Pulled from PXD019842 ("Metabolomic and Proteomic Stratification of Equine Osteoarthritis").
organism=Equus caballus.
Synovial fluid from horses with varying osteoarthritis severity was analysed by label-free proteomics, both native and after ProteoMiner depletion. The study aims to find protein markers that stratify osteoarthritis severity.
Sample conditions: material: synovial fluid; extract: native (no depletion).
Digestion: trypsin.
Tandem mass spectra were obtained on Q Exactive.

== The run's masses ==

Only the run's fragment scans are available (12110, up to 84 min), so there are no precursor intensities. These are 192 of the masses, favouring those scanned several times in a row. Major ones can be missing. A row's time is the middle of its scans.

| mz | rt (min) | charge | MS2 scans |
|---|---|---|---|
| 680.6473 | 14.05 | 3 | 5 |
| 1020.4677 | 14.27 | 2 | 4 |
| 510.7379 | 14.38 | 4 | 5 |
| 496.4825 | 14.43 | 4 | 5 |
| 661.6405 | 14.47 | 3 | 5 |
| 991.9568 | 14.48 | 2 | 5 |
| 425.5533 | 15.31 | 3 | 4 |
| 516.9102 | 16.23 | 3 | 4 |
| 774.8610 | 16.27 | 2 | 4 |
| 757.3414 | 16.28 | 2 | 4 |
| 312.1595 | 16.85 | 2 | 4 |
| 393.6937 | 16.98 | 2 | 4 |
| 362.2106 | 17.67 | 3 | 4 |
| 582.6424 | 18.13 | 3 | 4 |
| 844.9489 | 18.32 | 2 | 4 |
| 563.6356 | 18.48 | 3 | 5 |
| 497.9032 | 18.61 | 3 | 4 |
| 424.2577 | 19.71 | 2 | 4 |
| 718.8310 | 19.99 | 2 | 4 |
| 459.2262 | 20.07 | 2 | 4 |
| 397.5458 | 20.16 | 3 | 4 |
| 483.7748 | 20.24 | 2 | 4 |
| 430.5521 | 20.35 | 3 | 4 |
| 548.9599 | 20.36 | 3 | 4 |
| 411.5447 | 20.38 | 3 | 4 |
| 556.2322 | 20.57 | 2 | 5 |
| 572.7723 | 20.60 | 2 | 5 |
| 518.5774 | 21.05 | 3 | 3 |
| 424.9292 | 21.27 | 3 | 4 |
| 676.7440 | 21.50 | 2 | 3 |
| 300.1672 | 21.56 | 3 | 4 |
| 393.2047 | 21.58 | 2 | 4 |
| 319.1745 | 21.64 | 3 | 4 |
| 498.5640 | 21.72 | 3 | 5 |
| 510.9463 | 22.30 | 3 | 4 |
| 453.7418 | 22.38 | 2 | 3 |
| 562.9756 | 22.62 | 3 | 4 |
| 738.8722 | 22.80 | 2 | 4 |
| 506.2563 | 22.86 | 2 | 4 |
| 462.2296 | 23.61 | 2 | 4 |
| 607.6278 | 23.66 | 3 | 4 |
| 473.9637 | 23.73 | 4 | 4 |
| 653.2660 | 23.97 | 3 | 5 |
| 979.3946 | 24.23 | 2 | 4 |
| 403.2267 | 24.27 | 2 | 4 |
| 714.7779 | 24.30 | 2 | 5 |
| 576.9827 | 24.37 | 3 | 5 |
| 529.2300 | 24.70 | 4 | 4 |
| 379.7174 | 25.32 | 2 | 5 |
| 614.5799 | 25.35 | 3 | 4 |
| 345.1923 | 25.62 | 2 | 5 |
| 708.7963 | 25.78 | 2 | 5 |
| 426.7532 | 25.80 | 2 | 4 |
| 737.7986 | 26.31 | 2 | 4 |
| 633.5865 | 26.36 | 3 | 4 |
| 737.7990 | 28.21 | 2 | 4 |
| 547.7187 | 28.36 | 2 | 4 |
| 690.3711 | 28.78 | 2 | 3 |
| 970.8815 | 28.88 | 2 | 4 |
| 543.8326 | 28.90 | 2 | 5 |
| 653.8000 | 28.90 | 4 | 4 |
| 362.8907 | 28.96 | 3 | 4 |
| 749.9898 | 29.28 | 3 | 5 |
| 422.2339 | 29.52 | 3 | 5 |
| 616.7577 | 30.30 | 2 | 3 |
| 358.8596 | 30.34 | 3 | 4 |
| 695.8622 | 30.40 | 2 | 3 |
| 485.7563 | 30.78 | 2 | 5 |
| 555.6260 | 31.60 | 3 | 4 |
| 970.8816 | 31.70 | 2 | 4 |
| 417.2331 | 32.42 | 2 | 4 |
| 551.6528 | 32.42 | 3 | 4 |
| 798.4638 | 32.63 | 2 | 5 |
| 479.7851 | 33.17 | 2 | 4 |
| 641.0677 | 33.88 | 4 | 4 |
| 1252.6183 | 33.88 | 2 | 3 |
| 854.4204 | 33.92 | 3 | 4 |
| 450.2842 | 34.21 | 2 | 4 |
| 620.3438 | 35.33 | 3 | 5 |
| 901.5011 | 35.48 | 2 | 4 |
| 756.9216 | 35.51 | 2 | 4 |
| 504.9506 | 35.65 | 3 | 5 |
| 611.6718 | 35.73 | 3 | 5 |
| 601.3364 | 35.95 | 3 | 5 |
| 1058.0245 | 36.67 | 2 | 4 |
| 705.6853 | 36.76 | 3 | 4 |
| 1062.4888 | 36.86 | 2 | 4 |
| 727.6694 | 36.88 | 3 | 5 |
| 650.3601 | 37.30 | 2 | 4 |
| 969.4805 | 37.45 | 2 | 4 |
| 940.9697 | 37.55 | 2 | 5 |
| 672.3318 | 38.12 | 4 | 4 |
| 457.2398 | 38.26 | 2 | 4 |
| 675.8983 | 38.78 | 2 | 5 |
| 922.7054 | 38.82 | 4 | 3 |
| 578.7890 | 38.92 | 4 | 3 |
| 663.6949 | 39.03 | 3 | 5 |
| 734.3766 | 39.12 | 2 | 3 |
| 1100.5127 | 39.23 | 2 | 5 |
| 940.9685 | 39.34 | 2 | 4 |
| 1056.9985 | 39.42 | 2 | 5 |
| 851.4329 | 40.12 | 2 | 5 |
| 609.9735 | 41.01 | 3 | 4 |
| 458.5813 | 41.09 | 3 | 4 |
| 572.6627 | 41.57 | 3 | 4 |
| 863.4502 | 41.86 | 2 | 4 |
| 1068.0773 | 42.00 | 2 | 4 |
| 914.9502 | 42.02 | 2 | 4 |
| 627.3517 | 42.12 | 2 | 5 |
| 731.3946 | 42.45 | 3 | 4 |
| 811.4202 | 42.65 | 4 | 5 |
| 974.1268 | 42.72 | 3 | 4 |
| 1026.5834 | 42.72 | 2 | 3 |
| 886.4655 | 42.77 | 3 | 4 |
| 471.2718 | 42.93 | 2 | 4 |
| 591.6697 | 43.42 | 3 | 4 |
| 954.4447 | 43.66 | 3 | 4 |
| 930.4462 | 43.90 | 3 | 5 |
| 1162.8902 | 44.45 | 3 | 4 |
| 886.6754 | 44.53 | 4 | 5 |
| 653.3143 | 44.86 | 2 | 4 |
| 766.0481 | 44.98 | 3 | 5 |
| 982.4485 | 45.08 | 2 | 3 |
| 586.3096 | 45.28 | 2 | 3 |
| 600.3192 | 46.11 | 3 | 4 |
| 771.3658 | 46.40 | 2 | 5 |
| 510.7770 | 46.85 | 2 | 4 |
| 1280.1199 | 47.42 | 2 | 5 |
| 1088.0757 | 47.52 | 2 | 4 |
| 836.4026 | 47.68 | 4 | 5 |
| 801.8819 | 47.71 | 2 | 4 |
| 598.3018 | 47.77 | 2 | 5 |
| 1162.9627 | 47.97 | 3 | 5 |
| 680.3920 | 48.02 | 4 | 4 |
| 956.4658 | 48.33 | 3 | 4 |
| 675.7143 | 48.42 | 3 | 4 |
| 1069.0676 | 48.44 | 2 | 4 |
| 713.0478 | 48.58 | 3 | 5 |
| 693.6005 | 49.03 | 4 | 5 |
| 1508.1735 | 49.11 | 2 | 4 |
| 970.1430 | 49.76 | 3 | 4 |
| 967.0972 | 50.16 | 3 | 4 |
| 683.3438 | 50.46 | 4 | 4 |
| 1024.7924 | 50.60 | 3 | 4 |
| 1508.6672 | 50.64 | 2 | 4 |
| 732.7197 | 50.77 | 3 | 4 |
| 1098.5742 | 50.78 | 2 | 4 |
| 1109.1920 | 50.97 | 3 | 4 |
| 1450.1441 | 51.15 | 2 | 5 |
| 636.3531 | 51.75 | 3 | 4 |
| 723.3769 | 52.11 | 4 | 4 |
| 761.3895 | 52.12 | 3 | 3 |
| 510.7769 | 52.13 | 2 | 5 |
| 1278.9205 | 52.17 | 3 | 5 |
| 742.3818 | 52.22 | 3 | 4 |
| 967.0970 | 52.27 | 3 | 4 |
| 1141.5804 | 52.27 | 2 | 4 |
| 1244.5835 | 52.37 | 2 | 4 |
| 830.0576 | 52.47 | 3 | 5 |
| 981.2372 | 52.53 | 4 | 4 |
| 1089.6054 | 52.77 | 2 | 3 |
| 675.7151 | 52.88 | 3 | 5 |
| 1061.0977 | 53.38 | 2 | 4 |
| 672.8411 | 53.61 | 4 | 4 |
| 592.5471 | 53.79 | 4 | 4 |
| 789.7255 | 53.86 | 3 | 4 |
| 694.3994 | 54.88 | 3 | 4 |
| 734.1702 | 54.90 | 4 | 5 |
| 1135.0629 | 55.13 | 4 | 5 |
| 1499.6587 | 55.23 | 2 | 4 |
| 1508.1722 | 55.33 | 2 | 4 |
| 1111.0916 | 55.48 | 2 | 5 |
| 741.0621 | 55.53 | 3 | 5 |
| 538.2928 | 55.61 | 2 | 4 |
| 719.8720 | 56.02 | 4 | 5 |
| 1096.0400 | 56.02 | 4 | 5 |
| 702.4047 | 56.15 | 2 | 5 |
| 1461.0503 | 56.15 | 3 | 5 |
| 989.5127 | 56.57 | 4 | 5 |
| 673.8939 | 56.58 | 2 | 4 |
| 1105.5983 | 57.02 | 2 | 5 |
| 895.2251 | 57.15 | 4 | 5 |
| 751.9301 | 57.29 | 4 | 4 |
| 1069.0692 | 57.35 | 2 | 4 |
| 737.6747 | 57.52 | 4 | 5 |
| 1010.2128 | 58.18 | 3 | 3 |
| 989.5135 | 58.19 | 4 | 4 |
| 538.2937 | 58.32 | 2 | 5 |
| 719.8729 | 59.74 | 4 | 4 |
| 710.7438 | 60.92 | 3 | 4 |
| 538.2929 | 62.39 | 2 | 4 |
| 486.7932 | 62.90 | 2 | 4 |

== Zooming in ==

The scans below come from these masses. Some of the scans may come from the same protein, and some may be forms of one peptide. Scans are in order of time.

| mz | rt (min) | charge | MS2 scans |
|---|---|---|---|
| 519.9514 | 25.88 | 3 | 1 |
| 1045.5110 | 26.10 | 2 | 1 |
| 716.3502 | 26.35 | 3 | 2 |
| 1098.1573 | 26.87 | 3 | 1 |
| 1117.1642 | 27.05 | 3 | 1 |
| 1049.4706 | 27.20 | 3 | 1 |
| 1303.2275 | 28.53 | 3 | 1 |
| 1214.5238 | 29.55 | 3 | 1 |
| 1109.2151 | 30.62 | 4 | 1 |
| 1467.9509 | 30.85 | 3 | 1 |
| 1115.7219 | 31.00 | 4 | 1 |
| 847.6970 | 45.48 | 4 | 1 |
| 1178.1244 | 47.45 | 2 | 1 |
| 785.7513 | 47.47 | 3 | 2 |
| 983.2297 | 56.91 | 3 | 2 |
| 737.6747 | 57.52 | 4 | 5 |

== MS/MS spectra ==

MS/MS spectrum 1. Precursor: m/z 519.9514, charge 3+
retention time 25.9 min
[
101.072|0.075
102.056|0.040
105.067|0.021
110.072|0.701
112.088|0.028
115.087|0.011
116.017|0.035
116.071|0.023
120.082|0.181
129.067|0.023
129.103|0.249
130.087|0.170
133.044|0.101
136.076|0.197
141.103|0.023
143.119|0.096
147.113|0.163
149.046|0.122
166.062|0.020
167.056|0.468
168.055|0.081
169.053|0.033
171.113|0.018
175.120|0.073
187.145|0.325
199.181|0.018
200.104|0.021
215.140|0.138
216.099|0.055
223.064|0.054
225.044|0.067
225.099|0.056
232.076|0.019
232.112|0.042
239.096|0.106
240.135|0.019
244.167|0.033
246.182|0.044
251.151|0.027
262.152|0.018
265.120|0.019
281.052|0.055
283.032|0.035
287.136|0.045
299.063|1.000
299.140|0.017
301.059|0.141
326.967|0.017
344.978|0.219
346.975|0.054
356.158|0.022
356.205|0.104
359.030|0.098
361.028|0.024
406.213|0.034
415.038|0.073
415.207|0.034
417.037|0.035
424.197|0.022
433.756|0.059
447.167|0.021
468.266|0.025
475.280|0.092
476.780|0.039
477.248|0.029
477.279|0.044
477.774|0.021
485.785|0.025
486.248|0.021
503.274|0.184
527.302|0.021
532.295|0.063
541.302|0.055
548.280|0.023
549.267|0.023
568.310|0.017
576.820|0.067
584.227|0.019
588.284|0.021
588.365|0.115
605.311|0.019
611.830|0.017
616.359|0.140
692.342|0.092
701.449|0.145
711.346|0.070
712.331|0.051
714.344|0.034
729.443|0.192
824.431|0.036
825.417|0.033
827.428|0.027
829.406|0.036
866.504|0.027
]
Leading candidate: RAQFILHSQAC(cam)VK
Certainty: 99%
Other contenders: none
Peak identities:
H immonium: 110.072
y1-18: 129.103
b6: 729.443
b4: 503.274
F immonium: 120.082
y1-17: 130.087
y1: 147.113
a6: 701.449
b5: 616.359
a5: 588.365
b3: 356.205
C(cam) immonium: 133.044
a4: 475.280
y6: 692.342
Q immonium: 101.072
b10^2: 576.820
b9-18^2: 532.295
b7^2: 433.756
b9^2: 541.302
int. SQA: 287.136
y2: 246.182
y7: 829.406
y3: 406.213
y7^2: 415.207
y4: 477.248
R-17 immonium: 112.088
b7: 866.504
b8-18^2: 468.266
int. HSQA: 424.197
b4-17: 486.248
y5-17: 588.284
int. SQAC(cam): 447.167
y5: 605.311
b10-17^2: 568.310

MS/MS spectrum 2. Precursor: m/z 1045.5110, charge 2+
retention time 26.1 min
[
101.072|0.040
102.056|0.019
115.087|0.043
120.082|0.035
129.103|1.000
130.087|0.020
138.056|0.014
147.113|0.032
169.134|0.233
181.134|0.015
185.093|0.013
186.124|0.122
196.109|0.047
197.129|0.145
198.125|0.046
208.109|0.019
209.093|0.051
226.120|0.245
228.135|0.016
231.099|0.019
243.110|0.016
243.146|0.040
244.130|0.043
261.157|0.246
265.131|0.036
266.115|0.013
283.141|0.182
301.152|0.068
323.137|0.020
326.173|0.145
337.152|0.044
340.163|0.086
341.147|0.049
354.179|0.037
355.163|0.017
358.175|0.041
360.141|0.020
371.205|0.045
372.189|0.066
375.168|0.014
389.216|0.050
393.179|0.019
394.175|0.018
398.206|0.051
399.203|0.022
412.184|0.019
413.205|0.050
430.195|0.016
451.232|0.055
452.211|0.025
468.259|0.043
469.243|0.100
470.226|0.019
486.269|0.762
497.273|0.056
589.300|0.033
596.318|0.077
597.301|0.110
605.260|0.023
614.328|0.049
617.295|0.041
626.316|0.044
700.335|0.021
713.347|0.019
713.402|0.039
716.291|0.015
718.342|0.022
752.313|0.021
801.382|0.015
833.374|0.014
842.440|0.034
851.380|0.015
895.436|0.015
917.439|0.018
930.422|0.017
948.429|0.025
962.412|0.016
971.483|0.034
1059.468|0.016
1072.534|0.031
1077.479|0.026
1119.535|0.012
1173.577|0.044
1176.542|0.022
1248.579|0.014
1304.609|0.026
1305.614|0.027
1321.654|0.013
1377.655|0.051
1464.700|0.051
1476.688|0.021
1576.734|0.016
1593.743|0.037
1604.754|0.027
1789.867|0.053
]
Leading candidate: DGKPVESGFTTEEVQPQNK
Certainty: 98%
Other contenders: none
Peak identities:
y1-18: 129.103
y4: 486.269
y2: 261.157
int. QP: 226.120
int. PV-28: 169.134
b3-18: 283.141
int. PV: 197.129
int. PVE: 326.173
int. GK: 186.124
y5-17: 597.301
y4-17: 469.243
int. PQN: 340.163
b3: 301.152
y3-17: 372.189
b5: 497.273
y16: 1789.867
b4: 398.206
y13: 1464.700
int. PVES: 413.205
y3: 389.216
y5: 614.328
int. QP-28: 198.125
y3-18: 371.205
y10: 1173.577
b6: 626.316
y2-17: 244.130
y4-18: 468.259
int. PVESGF: 617.295
Q immonium: 101.072
y2-18: 243.146
y6: 713.402
y14: 1593.743
int. QPQ: 354.179
F immonium: 120.082
y7: 842.440
y8: 971.483
y1: 147.113
y9: 1072.534
b15: 1604.754
b14: 1476.688
int. TEE: 360.141
y1-17: 130.087
E immonium: 102.056
int. TE: 231.099
b7: 713.347
int. SGFT: 393.179
int. PVESG: 470.226
b9: 917.439
int. VQ: 228.135
int. QN: 243.110
y16^2: 895.436
b12: 1248.579
b11: 1119.535

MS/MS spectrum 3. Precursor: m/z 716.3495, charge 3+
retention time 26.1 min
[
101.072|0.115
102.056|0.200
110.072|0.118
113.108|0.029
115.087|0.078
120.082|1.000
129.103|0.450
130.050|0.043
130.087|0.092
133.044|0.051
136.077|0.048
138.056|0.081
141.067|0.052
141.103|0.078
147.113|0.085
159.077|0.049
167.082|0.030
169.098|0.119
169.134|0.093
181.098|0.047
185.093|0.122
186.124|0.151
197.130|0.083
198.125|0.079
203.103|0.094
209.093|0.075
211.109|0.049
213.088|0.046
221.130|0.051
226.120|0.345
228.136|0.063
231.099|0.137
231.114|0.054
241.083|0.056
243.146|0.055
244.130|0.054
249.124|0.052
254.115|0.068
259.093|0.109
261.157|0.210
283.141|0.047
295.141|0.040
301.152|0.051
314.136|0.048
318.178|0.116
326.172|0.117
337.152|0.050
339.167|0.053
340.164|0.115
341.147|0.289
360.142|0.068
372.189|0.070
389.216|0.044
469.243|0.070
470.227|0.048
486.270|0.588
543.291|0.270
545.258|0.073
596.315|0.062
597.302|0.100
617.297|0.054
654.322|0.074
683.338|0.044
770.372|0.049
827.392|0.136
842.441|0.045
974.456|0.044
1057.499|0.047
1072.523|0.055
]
Leading candidate: (cam)-DGKPVESGFTTEEVQPQNK
Certainty: 25%
Other contenders: DGK(cam)PVESGFTTEEVQPQNK (prob. 20%); DGKPVE(cam)SGFTTEEVQPQNK (prob. 20%); D(cam)GKPVESGFTTEEVQPQNK (prob. 10%)
The peaks do not settle the modification site.
Peak identities under the best match:
F immonium: 120.082
y4: 486.270
y1-18: 129.103
int. QP: 226.120
b3-17: 341.147
y2: 261.157
E immonium: 102.056
int. GK: 186.124
int. TE: 231.099
b8: 827.392
int. TT-18: 185.093
int. PVE: 326.172
Q immonium: 101.072
b3-18: 340.164
int. EE: 259.093
y5-17: 597.302
int. TT: 203.103
int. PV-28: 169.134
y1-17: 130.087
y1: 147.113
int. PV: 197.130
int. QP-28: 198.125
y4-17: 469.243
y3-17: 372.189
int. TEE: 360.142
int. VQ: 228.136
int. EE-18: 241.083
y2-18: 243.146
y9: 1072.523
int. PVESGF: 617.297
int. FT-18: 231.114
y2-17: 244.130
int. FT: 249.124
int. FT-28: 221.130
b7: 770.372
int. PVESG: 470.227
b10-18: 1057.499
int. TE-18: 213.088
y7: 842.441
y3: 389.216
b9: 974.456
b6: 683.338

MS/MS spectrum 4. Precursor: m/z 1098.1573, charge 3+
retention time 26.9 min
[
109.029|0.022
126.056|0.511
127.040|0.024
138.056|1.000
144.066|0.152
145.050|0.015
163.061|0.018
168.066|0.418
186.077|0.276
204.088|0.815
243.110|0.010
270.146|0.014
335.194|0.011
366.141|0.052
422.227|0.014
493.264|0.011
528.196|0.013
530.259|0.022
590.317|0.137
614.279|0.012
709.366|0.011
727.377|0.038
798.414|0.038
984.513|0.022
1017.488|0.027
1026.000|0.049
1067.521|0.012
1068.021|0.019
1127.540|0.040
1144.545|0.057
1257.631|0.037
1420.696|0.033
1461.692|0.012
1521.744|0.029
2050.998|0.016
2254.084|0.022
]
Leading candidate: SSLNQTYIC(cam)SVAHPASSTK plus an N-glycan near 1241 Da; its composition is open
Certainty: 90%
Other contenders: none
Peak identities:
oxonium HexNAc fragment: 138.056
oxonium HexNAc: 204.088
oxonium HexNAc-2H2O: 168.066
oxonium HexNAc-H2O: 186.077
oxonium HexNAc fragment: 144.066
y6: 590.317
y11: 1144.545
oxonium HexHexNAc: 366.141
Y0^2: 1026.000
Y1^2: 1127.540
y7: 727.377
y8: 798.414
y12: 1257.631
y13: 1420.696
y14: 1521.744
Y1: 2254.084
b5: 530.259
y10: 984.513
Y0: 2050.998
b3-18: 270.146
y4: 422.227
oxonium Hex2HexNAc: 528.196
b6-17: 614.279
b13: 1461.692
y7-18: 709.366
y3: 335.194
y5: 493.264
int. NQ: 243.110

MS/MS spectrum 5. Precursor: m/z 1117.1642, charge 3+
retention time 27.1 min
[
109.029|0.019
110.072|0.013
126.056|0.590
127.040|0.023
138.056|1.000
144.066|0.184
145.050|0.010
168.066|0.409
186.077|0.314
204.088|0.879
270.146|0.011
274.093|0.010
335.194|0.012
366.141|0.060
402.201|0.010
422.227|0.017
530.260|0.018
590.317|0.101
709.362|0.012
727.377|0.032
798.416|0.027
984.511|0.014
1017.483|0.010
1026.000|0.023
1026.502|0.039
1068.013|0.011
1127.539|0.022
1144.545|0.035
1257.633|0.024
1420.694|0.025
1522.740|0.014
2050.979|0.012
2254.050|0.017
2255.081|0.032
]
Leading candidate: SSLN(HexNAc4Hex3)QTYIC(cam)SVAHPASSTK
Certainty: 90%
Other contenders: none
Peak identities:
oxonium HexNAc fragment: 138.056
oxonium HexNAc: 204.088
oxonium HexNAc-2H2O: 168.066
oxonium HexNAc-H2O: 186.077
oxonium HexNAc fragment: 144.066
y6: 590.317
oxonium HexHexNAc: 366.141
Y0^2+i: 1026.502
y11: 1144.545
y7: 727.377
y8: 798.416
y13: 1420.694
y12: 1257.633
Y0^2: 1026.000
Y1^2: 1127.539
b5: 530.260
y4: 422.227
y10: 984.511
H immonium: 110.072
y7-18: 709.362
y3: 335.194
Y0: 2050.979
b3-18: 270.146
b4: 402.201

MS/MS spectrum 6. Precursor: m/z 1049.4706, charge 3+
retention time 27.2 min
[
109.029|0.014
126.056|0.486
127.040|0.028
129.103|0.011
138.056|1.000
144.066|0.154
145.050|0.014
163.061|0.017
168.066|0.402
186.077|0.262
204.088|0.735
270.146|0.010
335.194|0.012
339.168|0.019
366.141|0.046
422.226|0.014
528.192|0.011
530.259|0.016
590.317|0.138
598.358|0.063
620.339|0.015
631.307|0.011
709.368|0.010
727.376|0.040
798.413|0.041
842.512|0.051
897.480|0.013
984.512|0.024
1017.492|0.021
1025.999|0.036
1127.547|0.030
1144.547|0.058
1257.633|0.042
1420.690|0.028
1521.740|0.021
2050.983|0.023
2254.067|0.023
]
Leading candidate: SSLN(HexNAc3Hex3)QTYIC(cam)SVAHPASSTK
Certainty: 90%
Other contenders: none
Peak identities:
oxonium HexNAc fragment: 138.056
oxonium HexNAc: 204.088
oxonium HexNAc-2H2O: 168.066
oxonium HexNAc-H2O: 186.077
oxonium HexNAc fragment: 144.066
y6: 590.317
y11: 1144.547
oxonium HexHexNAc: 366.141
y12: 1257.633
y8: 798.413
y7: 727.376
Y0^2: 1025.999
Y1^2: 1127.547
y13: 1420.690
y10: 984.512
Y0: 2050.983
Y1: 2254.067
y14: 1521.740
b5: 530.259
y4: 422.226
y9: 897.480
y3: 335.194
b6: 631.307
oxonium Hex2HexNAc: 528.192
y1-18: 129.103
y7-18: 709.368
b3-18: 270.146

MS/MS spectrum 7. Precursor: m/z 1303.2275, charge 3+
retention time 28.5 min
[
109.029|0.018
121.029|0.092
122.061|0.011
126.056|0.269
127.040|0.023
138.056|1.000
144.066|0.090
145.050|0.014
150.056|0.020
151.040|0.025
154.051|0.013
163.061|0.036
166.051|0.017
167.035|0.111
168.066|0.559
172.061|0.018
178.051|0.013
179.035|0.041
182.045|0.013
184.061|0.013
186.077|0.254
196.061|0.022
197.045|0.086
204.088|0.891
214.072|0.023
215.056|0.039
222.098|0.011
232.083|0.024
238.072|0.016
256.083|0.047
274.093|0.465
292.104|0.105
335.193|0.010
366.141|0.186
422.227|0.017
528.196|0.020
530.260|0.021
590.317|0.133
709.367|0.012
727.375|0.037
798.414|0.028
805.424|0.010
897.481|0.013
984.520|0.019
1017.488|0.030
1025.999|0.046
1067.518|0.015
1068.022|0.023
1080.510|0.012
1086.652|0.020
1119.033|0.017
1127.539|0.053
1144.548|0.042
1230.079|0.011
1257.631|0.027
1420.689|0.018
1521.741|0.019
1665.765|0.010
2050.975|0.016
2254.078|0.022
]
Leading candidate: SSLNQTYIC(cam)SVAHPASSTK, glycosylated (about 1857 Da of glycan, composition uncertain)
Certainty: 90%
Other contenders: none
Peak identities:
oxonium HexNAc fragment: 138.056
oxonium HexNAc: 204.088
oxonium HexNAc-2H2O: 168.066
oxonium NeuAc-H2O: 274.093
oxonium HexNAc-H2O: 186.077
oxonium HexHexNAc: 366.141
y6: 590.317
oxonium NeuAc: 292.104
oxonium HexNAc fragment: 144.066
Y1^2: 1127.539
Y0^2: 1025.999
y11: 1144.548
y7: 727.375
y8: 798.414
y12: 1257.631
Y1: 2254.078
b5: 530.260
oxonium Hex2HexNAc: 528.196
y10: 984.520
y14: 1521.741
y13: 1420.689
y4: 422.227
y9: 897.481
y7-18: 709.367
y3: 335.193

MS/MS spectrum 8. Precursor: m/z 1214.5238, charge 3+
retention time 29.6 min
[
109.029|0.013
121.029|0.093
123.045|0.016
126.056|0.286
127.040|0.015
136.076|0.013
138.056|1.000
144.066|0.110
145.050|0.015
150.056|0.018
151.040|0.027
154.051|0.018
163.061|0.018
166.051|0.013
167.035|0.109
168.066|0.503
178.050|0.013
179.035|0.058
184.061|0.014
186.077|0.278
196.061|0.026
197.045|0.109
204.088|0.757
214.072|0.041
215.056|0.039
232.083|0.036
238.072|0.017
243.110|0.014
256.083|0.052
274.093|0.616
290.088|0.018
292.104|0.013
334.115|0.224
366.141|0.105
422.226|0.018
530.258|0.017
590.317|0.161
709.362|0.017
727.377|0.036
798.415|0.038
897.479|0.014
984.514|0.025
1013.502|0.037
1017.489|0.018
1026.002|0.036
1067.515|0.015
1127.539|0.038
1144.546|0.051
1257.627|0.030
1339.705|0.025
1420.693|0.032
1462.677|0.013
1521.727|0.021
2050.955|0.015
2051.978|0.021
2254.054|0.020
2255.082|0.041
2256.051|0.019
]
Leading candidate: SSLN(HexNAc4Hex3NeuAc1)QTYIC(cam)SVAHPASSTK isolated at M+1
Certainty: 90%
Other contenders: none
Peak identities:
oxonium HexNAc fragment: 138.056
oxonium HexNAc: 204.088
oxonium NeuAc-H2O: 274.093
oxonium HexNAc-2H2O: 168.066
oxonium HexNAc-H2O: 186.077
y6: 590.317
oxonium HexNAc fragment: 144.066
oxonium HexHexNAc: 366.141
y11: 1144.546
Y1^2: 1127.539
y8: 798.415
y7: 727.377
Y0^2: 1026.002
y13: 1420.693
y12: 1257.627
y10: 984.514
Y1: 2254.054
y4: 422.226
y7-18: 709.362
b5: 530.258
int. NQ: 243.110
y9: 897.479
Y immonium: 136.076
oxonium NeuAc: 292.104

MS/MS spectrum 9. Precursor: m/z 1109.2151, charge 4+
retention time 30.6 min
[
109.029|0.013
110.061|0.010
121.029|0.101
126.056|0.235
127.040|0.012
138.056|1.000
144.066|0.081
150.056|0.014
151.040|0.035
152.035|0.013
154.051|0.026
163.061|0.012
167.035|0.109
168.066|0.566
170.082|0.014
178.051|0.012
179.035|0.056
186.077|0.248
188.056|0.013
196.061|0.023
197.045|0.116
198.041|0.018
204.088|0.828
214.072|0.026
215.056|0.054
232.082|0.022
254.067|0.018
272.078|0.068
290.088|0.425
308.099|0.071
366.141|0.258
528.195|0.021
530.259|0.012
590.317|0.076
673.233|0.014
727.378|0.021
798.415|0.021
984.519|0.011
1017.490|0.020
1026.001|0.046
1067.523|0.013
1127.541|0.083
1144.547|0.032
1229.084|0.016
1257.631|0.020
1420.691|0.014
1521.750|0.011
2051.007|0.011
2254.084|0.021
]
Leading candidate: SSLNQTYIC(cam)SVAHPASSTK plus an N-glycan near 2383 Da; its composition is open
Certainty: 90%
Other contenders: none
Peak identities:
oxonium HexNAc fragment: 138.056
oxonium HexNAc: 204.088
oxonium HexNAc-2H2O: 168.066
oxonium NeuGc-H2O: 290.088
oxonium HexHexNAc: 366.141
oxonium HexNAc-H2O: 186.077
Y1^2: 1127.541
oxonium HexNAc fragment: 144.066
y6: 590.317
oxonium NeuGc: 308.099
Y0^2: 1026.001
y11: 1144.547
Y1: 2254.084
oxonium Hex2HexNAc: 528.195
y7: 727.378
y8: 798.415
y12: 1257.631
Y2^2: 1229.084
y13: 1420.691
b5: 530.259
y14: 1521.750
Y0: 2051.007
y10: 984.519

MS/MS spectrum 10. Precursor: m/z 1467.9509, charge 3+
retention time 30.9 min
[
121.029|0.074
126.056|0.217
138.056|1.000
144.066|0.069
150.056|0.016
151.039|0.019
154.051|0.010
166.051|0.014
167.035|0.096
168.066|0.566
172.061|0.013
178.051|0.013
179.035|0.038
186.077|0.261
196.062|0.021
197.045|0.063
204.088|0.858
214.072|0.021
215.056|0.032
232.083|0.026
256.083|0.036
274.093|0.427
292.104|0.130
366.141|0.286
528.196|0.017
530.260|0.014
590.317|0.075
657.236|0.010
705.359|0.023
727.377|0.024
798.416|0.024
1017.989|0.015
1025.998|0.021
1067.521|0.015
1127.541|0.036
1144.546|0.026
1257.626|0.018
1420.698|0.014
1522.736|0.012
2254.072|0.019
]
Leading candidate: SSLNQTYIC(cam)SVAHPASSTK carrying about 2351 Da of N-glycan of unsettled composition
Certainty: 90%
Other contenders: none
Peak identities:
oxonium HexNAc fragment: 138.056
oxonium HexNAc: 204.088
oxonium HexNAc-2H2O: 168.066
oxonium HexHexNAc: 366.141
oxonium HexNAc-H2O: 186.077
y6: 590.317
oxonium HexNAc fragment: 144.066
Y1^2: 1127.541
y11: 1144.546
y8: 798.416
y7: 727.377
Y0^2: 1025.998
Y1: 2254.072
y12: 1257.626
oxonium Hex2HexNAc: 528.196
y13: 1420.698
b5: 530.260

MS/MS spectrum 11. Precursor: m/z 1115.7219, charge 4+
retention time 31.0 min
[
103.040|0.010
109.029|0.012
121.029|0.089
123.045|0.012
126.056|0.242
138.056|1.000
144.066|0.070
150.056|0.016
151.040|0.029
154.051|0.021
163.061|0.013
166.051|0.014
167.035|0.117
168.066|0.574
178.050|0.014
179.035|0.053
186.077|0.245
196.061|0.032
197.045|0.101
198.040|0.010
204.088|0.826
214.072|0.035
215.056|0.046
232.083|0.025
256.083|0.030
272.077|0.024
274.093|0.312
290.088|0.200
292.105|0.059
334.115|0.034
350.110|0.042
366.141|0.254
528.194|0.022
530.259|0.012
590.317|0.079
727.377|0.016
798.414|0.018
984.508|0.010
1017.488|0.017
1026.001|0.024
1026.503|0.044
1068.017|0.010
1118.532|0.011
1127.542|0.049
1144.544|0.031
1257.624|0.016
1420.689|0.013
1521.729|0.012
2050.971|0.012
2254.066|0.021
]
Leading candidate: SSLN(HexNAc5Hex5NeuAc2)QTYIC(cam)SVAHPASSTK isolated at M+1
Certainty: 90%
Other contenders: none
Peak identities:
oxonium HexNAc fragment: 138.056
oxonium HexNAc: 204.088
oxonium HexNAc-2H2O: 168.066
oxonium NeuAc-H2O: 274.093
oxonium HexHexNAc: 366.141
oxonium HexNAc-H2O: 186.077
y6: 590.317
oxonium HexNAc fragment: 144.066
oxonium NeuAc: 292.105
Y1^2: 1127.542
Y0^2+i: 1026.503
y11: 1144.544
Y0^2: 1026.001
oxonium Hex2HexNAc: 528.194
Y1: 2254.066
y8: 798.414
y12: 1257.624
y7: 727.377
y13: 1420.689
y14: 1521.729
Y0: 2050.971
b5: 530.259
y10: 984.508

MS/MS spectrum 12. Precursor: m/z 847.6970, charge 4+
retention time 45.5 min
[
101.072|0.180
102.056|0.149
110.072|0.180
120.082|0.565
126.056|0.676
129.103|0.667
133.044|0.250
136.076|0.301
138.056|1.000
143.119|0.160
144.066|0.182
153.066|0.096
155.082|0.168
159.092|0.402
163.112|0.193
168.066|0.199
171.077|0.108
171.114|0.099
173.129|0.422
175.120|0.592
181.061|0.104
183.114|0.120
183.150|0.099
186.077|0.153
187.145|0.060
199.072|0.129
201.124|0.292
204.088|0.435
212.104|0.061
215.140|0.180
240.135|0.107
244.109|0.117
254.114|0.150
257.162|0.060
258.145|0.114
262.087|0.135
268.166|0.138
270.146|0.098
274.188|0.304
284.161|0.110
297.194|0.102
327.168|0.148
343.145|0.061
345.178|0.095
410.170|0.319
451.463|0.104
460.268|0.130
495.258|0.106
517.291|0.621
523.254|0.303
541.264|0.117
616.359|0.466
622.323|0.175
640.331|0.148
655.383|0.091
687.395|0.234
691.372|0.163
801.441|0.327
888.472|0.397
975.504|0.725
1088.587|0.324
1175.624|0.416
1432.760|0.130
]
Leading candidate: ESGPGLVKPSQTLSLTC(cam)TVSGLSLSSNAVGWVR
Certainty: 90%
Other contenders: none
Peak identities:
y9: 975.504
y4: 517.291
y1: 175.120
y5: 616.359
int. LS-28: 173.129
y11: 1175.624
W immonium: 159.092
y8: 888.472
y7: 801.441
y10: 1088.587
b5-18: 410.170
y2: 274.188
b6-18: 523.254
int. LS: 201.124
C(cam) immonium: 133.044
y6: 687.395
int. TL: 215.140
Q immonium: 101.072
b7-18: 622.323
int. GP: 155.082
b14^2: 691.372
int. GL-28: 143.119
a1: 102.056
b7: 640.331
int. PGL: 268.166
int. TC(cam): 262.087
y14: 1432.760
y3: 460.268
b2-18: 199.072
int. LS-18: 183.114
int. GW: 244.109
b6: 541.264
int. SGL: 258.145
int. SGL-18: 240.135
int. GL: 171.114
int. TVSG: 345.178
int. GPG: 212.104
y2-17: 257.162
int. TL-28: 187.145

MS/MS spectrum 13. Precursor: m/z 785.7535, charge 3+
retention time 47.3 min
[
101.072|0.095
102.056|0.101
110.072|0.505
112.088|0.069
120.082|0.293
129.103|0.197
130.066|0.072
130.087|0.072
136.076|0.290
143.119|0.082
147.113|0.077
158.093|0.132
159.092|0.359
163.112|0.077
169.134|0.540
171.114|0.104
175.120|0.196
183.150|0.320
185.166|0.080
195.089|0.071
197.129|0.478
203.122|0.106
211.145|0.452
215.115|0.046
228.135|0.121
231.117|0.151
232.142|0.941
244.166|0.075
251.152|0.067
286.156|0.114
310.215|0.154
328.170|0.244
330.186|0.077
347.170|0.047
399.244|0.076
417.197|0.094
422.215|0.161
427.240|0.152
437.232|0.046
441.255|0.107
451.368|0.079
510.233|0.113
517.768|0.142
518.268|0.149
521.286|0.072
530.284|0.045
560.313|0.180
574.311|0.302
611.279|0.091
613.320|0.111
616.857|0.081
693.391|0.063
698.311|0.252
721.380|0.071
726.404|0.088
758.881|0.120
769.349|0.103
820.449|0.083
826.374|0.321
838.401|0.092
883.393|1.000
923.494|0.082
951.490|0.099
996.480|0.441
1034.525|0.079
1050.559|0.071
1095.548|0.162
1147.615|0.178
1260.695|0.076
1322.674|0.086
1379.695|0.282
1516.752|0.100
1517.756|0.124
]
Leading candidate: LPVMVWIHGGGLVLGGASTYDGR
Certainty: 99%
Other contenders: none
Peak identities:
y9: 883.393
y2: 232.142
int. PV-28: 169.134
H immonium: 110.072
int. PV: 197.129
b2: 211.145
y10: 996.480
W immonium: 159.092
y8: 826.374
a2: 183.150
b11^2: 574.311
Y immonium: 136.076
y15: 1379.695
y6: 698.311
int. PVM: 328.170
y1: 175.120
b11: 1147.615
y11: 1095.548
b3: 310.215
int. PVMV: 427.240
int. VM: 231.117
y1-17: 158.093
y16+i: 1517.756
int. GGL: 228.135
y16^2: 758.881
int. VW: 286.156
y4: 510.233
int. PVMVW: 613.320
b4: 441.255
int. VM-28: 203.122
int. GL: 171.114
y7: 769.349
y16: 1516.752
int. MVW: 417.197
y5: 611.279
b6: 726.404
y14: 1322.674
int. GL-28: 143.119
int. VMV: 330.186
int. VWI: 399.244
b12: 1260.695
int. HG: 195.089
R-17 immonium: 112.088
int. IH: 251.152
y3: 347.170
int. WIH: 437.232
y2-17: 215.115
int. MVWI: 530.284

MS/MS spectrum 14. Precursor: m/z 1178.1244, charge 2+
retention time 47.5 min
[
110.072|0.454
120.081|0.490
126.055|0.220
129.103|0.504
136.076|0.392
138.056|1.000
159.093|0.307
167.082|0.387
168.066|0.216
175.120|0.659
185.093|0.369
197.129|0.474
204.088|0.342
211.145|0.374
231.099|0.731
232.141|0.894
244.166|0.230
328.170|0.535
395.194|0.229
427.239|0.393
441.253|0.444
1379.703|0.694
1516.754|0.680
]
The same neutral mass as scan 13, in a different charge state and at about the same time. Shared peaks include scan 13's b2, b4, y1, y2, y15 and y16.
Leading candidate: LPVMVWIHGGGLVLGGASTYDGR
Certainty: 90%
Other contenders: none
Peak identities:
y2: 232.141
y15: 1379.703
y16: 1516.754
y1: 175.120
int. PVM: 328.170
int. PV: 197.129
H immonium: 110.072
b4: 441.253
int. PVMV: 427.239
Y immonium: 136.076
b2: 211.145
W immonium: 159.093

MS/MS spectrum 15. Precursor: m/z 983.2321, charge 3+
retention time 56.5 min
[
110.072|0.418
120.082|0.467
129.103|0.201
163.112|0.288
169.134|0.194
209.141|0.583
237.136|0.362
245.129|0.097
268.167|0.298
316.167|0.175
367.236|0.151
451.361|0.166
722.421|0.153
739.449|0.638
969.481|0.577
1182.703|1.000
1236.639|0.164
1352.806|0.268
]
Leading candidate: HVSLEGFAQPVAVFLGIPFAKPPLGSLR
Certainty: 60%
Other contenders: none
Peak identities:
y11: 1182.703
y7: 739.449
a2: 209.141
b9: 969.481
F immonium: 120.082
H immonium: 110.072
b2: 237.136
int. PVA: 268.167
y13: 1352.806
int. PFA: 316.167
b12: 1236.639
y7-17: 722.421
int. PVAV: 367.236
int. PF: 245.129

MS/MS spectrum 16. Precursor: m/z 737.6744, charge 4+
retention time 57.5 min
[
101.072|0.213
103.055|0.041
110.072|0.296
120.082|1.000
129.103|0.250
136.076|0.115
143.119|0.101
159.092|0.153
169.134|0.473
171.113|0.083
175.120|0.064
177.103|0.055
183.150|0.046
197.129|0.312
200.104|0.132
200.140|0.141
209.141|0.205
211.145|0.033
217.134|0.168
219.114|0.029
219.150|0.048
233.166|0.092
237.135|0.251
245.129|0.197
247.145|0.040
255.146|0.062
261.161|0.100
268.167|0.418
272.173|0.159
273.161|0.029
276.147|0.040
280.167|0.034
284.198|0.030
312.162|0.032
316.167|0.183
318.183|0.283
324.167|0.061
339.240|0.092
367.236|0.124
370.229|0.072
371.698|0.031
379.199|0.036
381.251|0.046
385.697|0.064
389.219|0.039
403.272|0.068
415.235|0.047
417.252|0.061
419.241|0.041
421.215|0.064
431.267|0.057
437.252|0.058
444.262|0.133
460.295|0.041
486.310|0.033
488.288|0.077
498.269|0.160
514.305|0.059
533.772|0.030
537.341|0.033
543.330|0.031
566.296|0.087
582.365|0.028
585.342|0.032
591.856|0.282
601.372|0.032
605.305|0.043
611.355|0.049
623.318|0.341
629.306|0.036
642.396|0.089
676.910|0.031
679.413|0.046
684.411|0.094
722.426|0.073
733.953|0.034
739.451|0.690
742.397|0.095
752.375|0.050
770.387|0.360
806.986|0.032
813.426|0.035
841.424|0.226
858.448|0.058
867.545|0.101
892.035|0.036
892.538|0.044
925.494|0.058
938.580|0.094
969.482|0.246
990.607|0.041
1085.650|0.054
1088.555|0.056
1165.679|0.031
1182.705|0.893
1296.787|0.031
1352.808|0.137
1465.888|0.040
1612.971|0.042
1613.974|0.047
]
Leading candidate: HVSLEGFAQPVAVFLGIPFAKPPLGSLR
Certainty: 99%
Other contenders: none
Peak identities:
F immonium: 120.082
y11: 1182.705
y7: 739.451
int. PV-28: 169.134
int. PVA: 268.167
b7: 770.387
b6: 623.318
int. PV: 197.129
H immonium: 110.072
int. AVF: 318.183
y11^2: 591.856
b2: 237.135
b9: 969.482
b8: 841.424
Q immonium: 101.072
a2: 209.141
int. PF: 245.129
int. PFA: 316.167
int. PF-28: 217.134
int. AK: 200.140
y13: 1352.808
int. PFAK: 444.262
int. AQ: 200.104
int. PVAV: 367.236
int. VA-28: 143.119
y8: 867.545
int. FL: 261.161
a7: 742.397
y9: 938.580
int. FL-28: 233.166
y6: 642.396
b5: 566.296
int. VA: 171.113
y7-17: 722.426
y7^2: 370.229
y1: 175.120
b7^2: 385.697
b8^2: 421.215
b3: 324.167
int. VAVF: 417.252
int. PVAVF: 514.305
b4: 437.252
int. AVFL: 431.267
y10: 1085.650
b7-18: 752.375
int. VF-28: 219.150
y4-17: 415.235
y15+i: 1613.974
int. LGIP: 381.251
int. IP-28: 183.150
y17^2+i: 892.538
b6-18: 605.305
y15: 1612.971
b4-18: 419.241
y14: 1465.888
int. VF: 247.145
y17^2: 892.035
a8: 813.426
int. IP: 211.145
y15^2: 806.986
b6^2: 312.162
y11-17: 1165.679
y10^2: 543.330
y13^2: 676.910
b10^2: 533.772
int. LGI: 284.198
int. FA: 219.114

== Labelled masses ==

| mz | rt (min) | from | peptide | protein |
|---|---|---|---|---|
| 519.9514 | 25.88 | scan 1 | RAQFILHSQAC(cam)VK | Complement C3 (A0A9L0RG95) |
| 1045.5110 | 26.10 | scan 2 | DGKPVESGFTTEEVQPQNK | IGHM |
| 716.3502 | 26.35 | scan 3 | (cam)-DGKPVESGFTTEEVQPQNK (only a guess) | IGHM, if the peptide is right |
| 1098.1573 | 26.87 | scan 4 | SSLNQTYIC(cam)SVAHPASSTK plus an N-glycan near 1241 Da; its composition is open | IGHM |
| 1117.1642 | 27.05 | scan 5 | SSLN(HexNAc4Hex3)QTYIC(cam)SVAHPASSTK | IGHM |
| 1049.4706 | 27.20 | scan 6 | SSLN(HexNAc3Hex3)QTYIC(cam)SVAHPASSTK | IGHM |
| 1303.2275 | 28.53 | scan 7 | SSLNQTYIC(cam)SVAHPASSTK plus an N-glycan near 1857 Da; its composition is open | IGHM |
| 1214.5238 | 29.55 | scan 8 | SSLN(HexNAc4Hex3NeuAc1)QTYIC(cam)SVAHPASSTK isolated at M+1 | IGHM |
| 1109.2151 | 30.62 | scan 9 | SSLNQTYIC(cam)SVAHPASSTK carrying about 2383 Da of N-glycan of unsettled composition | IGHM |
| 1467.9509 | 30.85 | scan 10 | SSLNQTYIC(cam)SVAHPASSTK, glycosylated (about 2351 Da of glycan, composition uncertain) | IGHM |
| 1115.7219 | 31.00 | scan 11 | SSLN(HexNAc5Hex5NeuAc2)QTYIC(cam)SVAHPASSTK isolated at M+1 | IGHM |
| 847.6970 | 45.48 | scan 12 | ESGPGLVKPSQTLSLTC(cam)TVSGLSLSSNAVGWVR | a variant or close relative of IGHM |
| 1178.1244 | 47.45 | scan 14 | LPVMVWIHGGGLVLGGASTYDGR | Carboxylic ester hydrolase (A0A9L0SFT5) |
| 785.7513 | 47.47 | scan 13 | LPVMVWIHGGGLVLGGASTYDGR | Carboxylic ester hydrolase (A0A9L0SFT5) |
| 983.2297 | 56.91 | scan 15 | HVSLEGFAQPVAVFLGIPFAKPPLGSLR (uncertain) | Carboxylic ester hydrolase (A0A9L0SFT5), if the peptide is right |
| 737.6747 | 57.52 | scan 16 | HVSLEGFAQPVAVFLGIPFAKPPLGSLR | Carboxylic ester hydrolase (A0A9L0SFT5) |

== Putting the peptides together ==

- Scans 4, 5, 6, 7, 8, 9, 10, 11 and 12: 2 peptides of Immunoglobulin heavy constant mu (IGHM, H9GZQ9) or of its close relatives.
- Scans 13, 14 and 16: 2 peptides of Carboxylic ester hydrolase (LOC100050685, A0A9L0SFT5). These scans cover residues 38-65 and 134-156 of its 550 residues. Scan 15 may belong here too.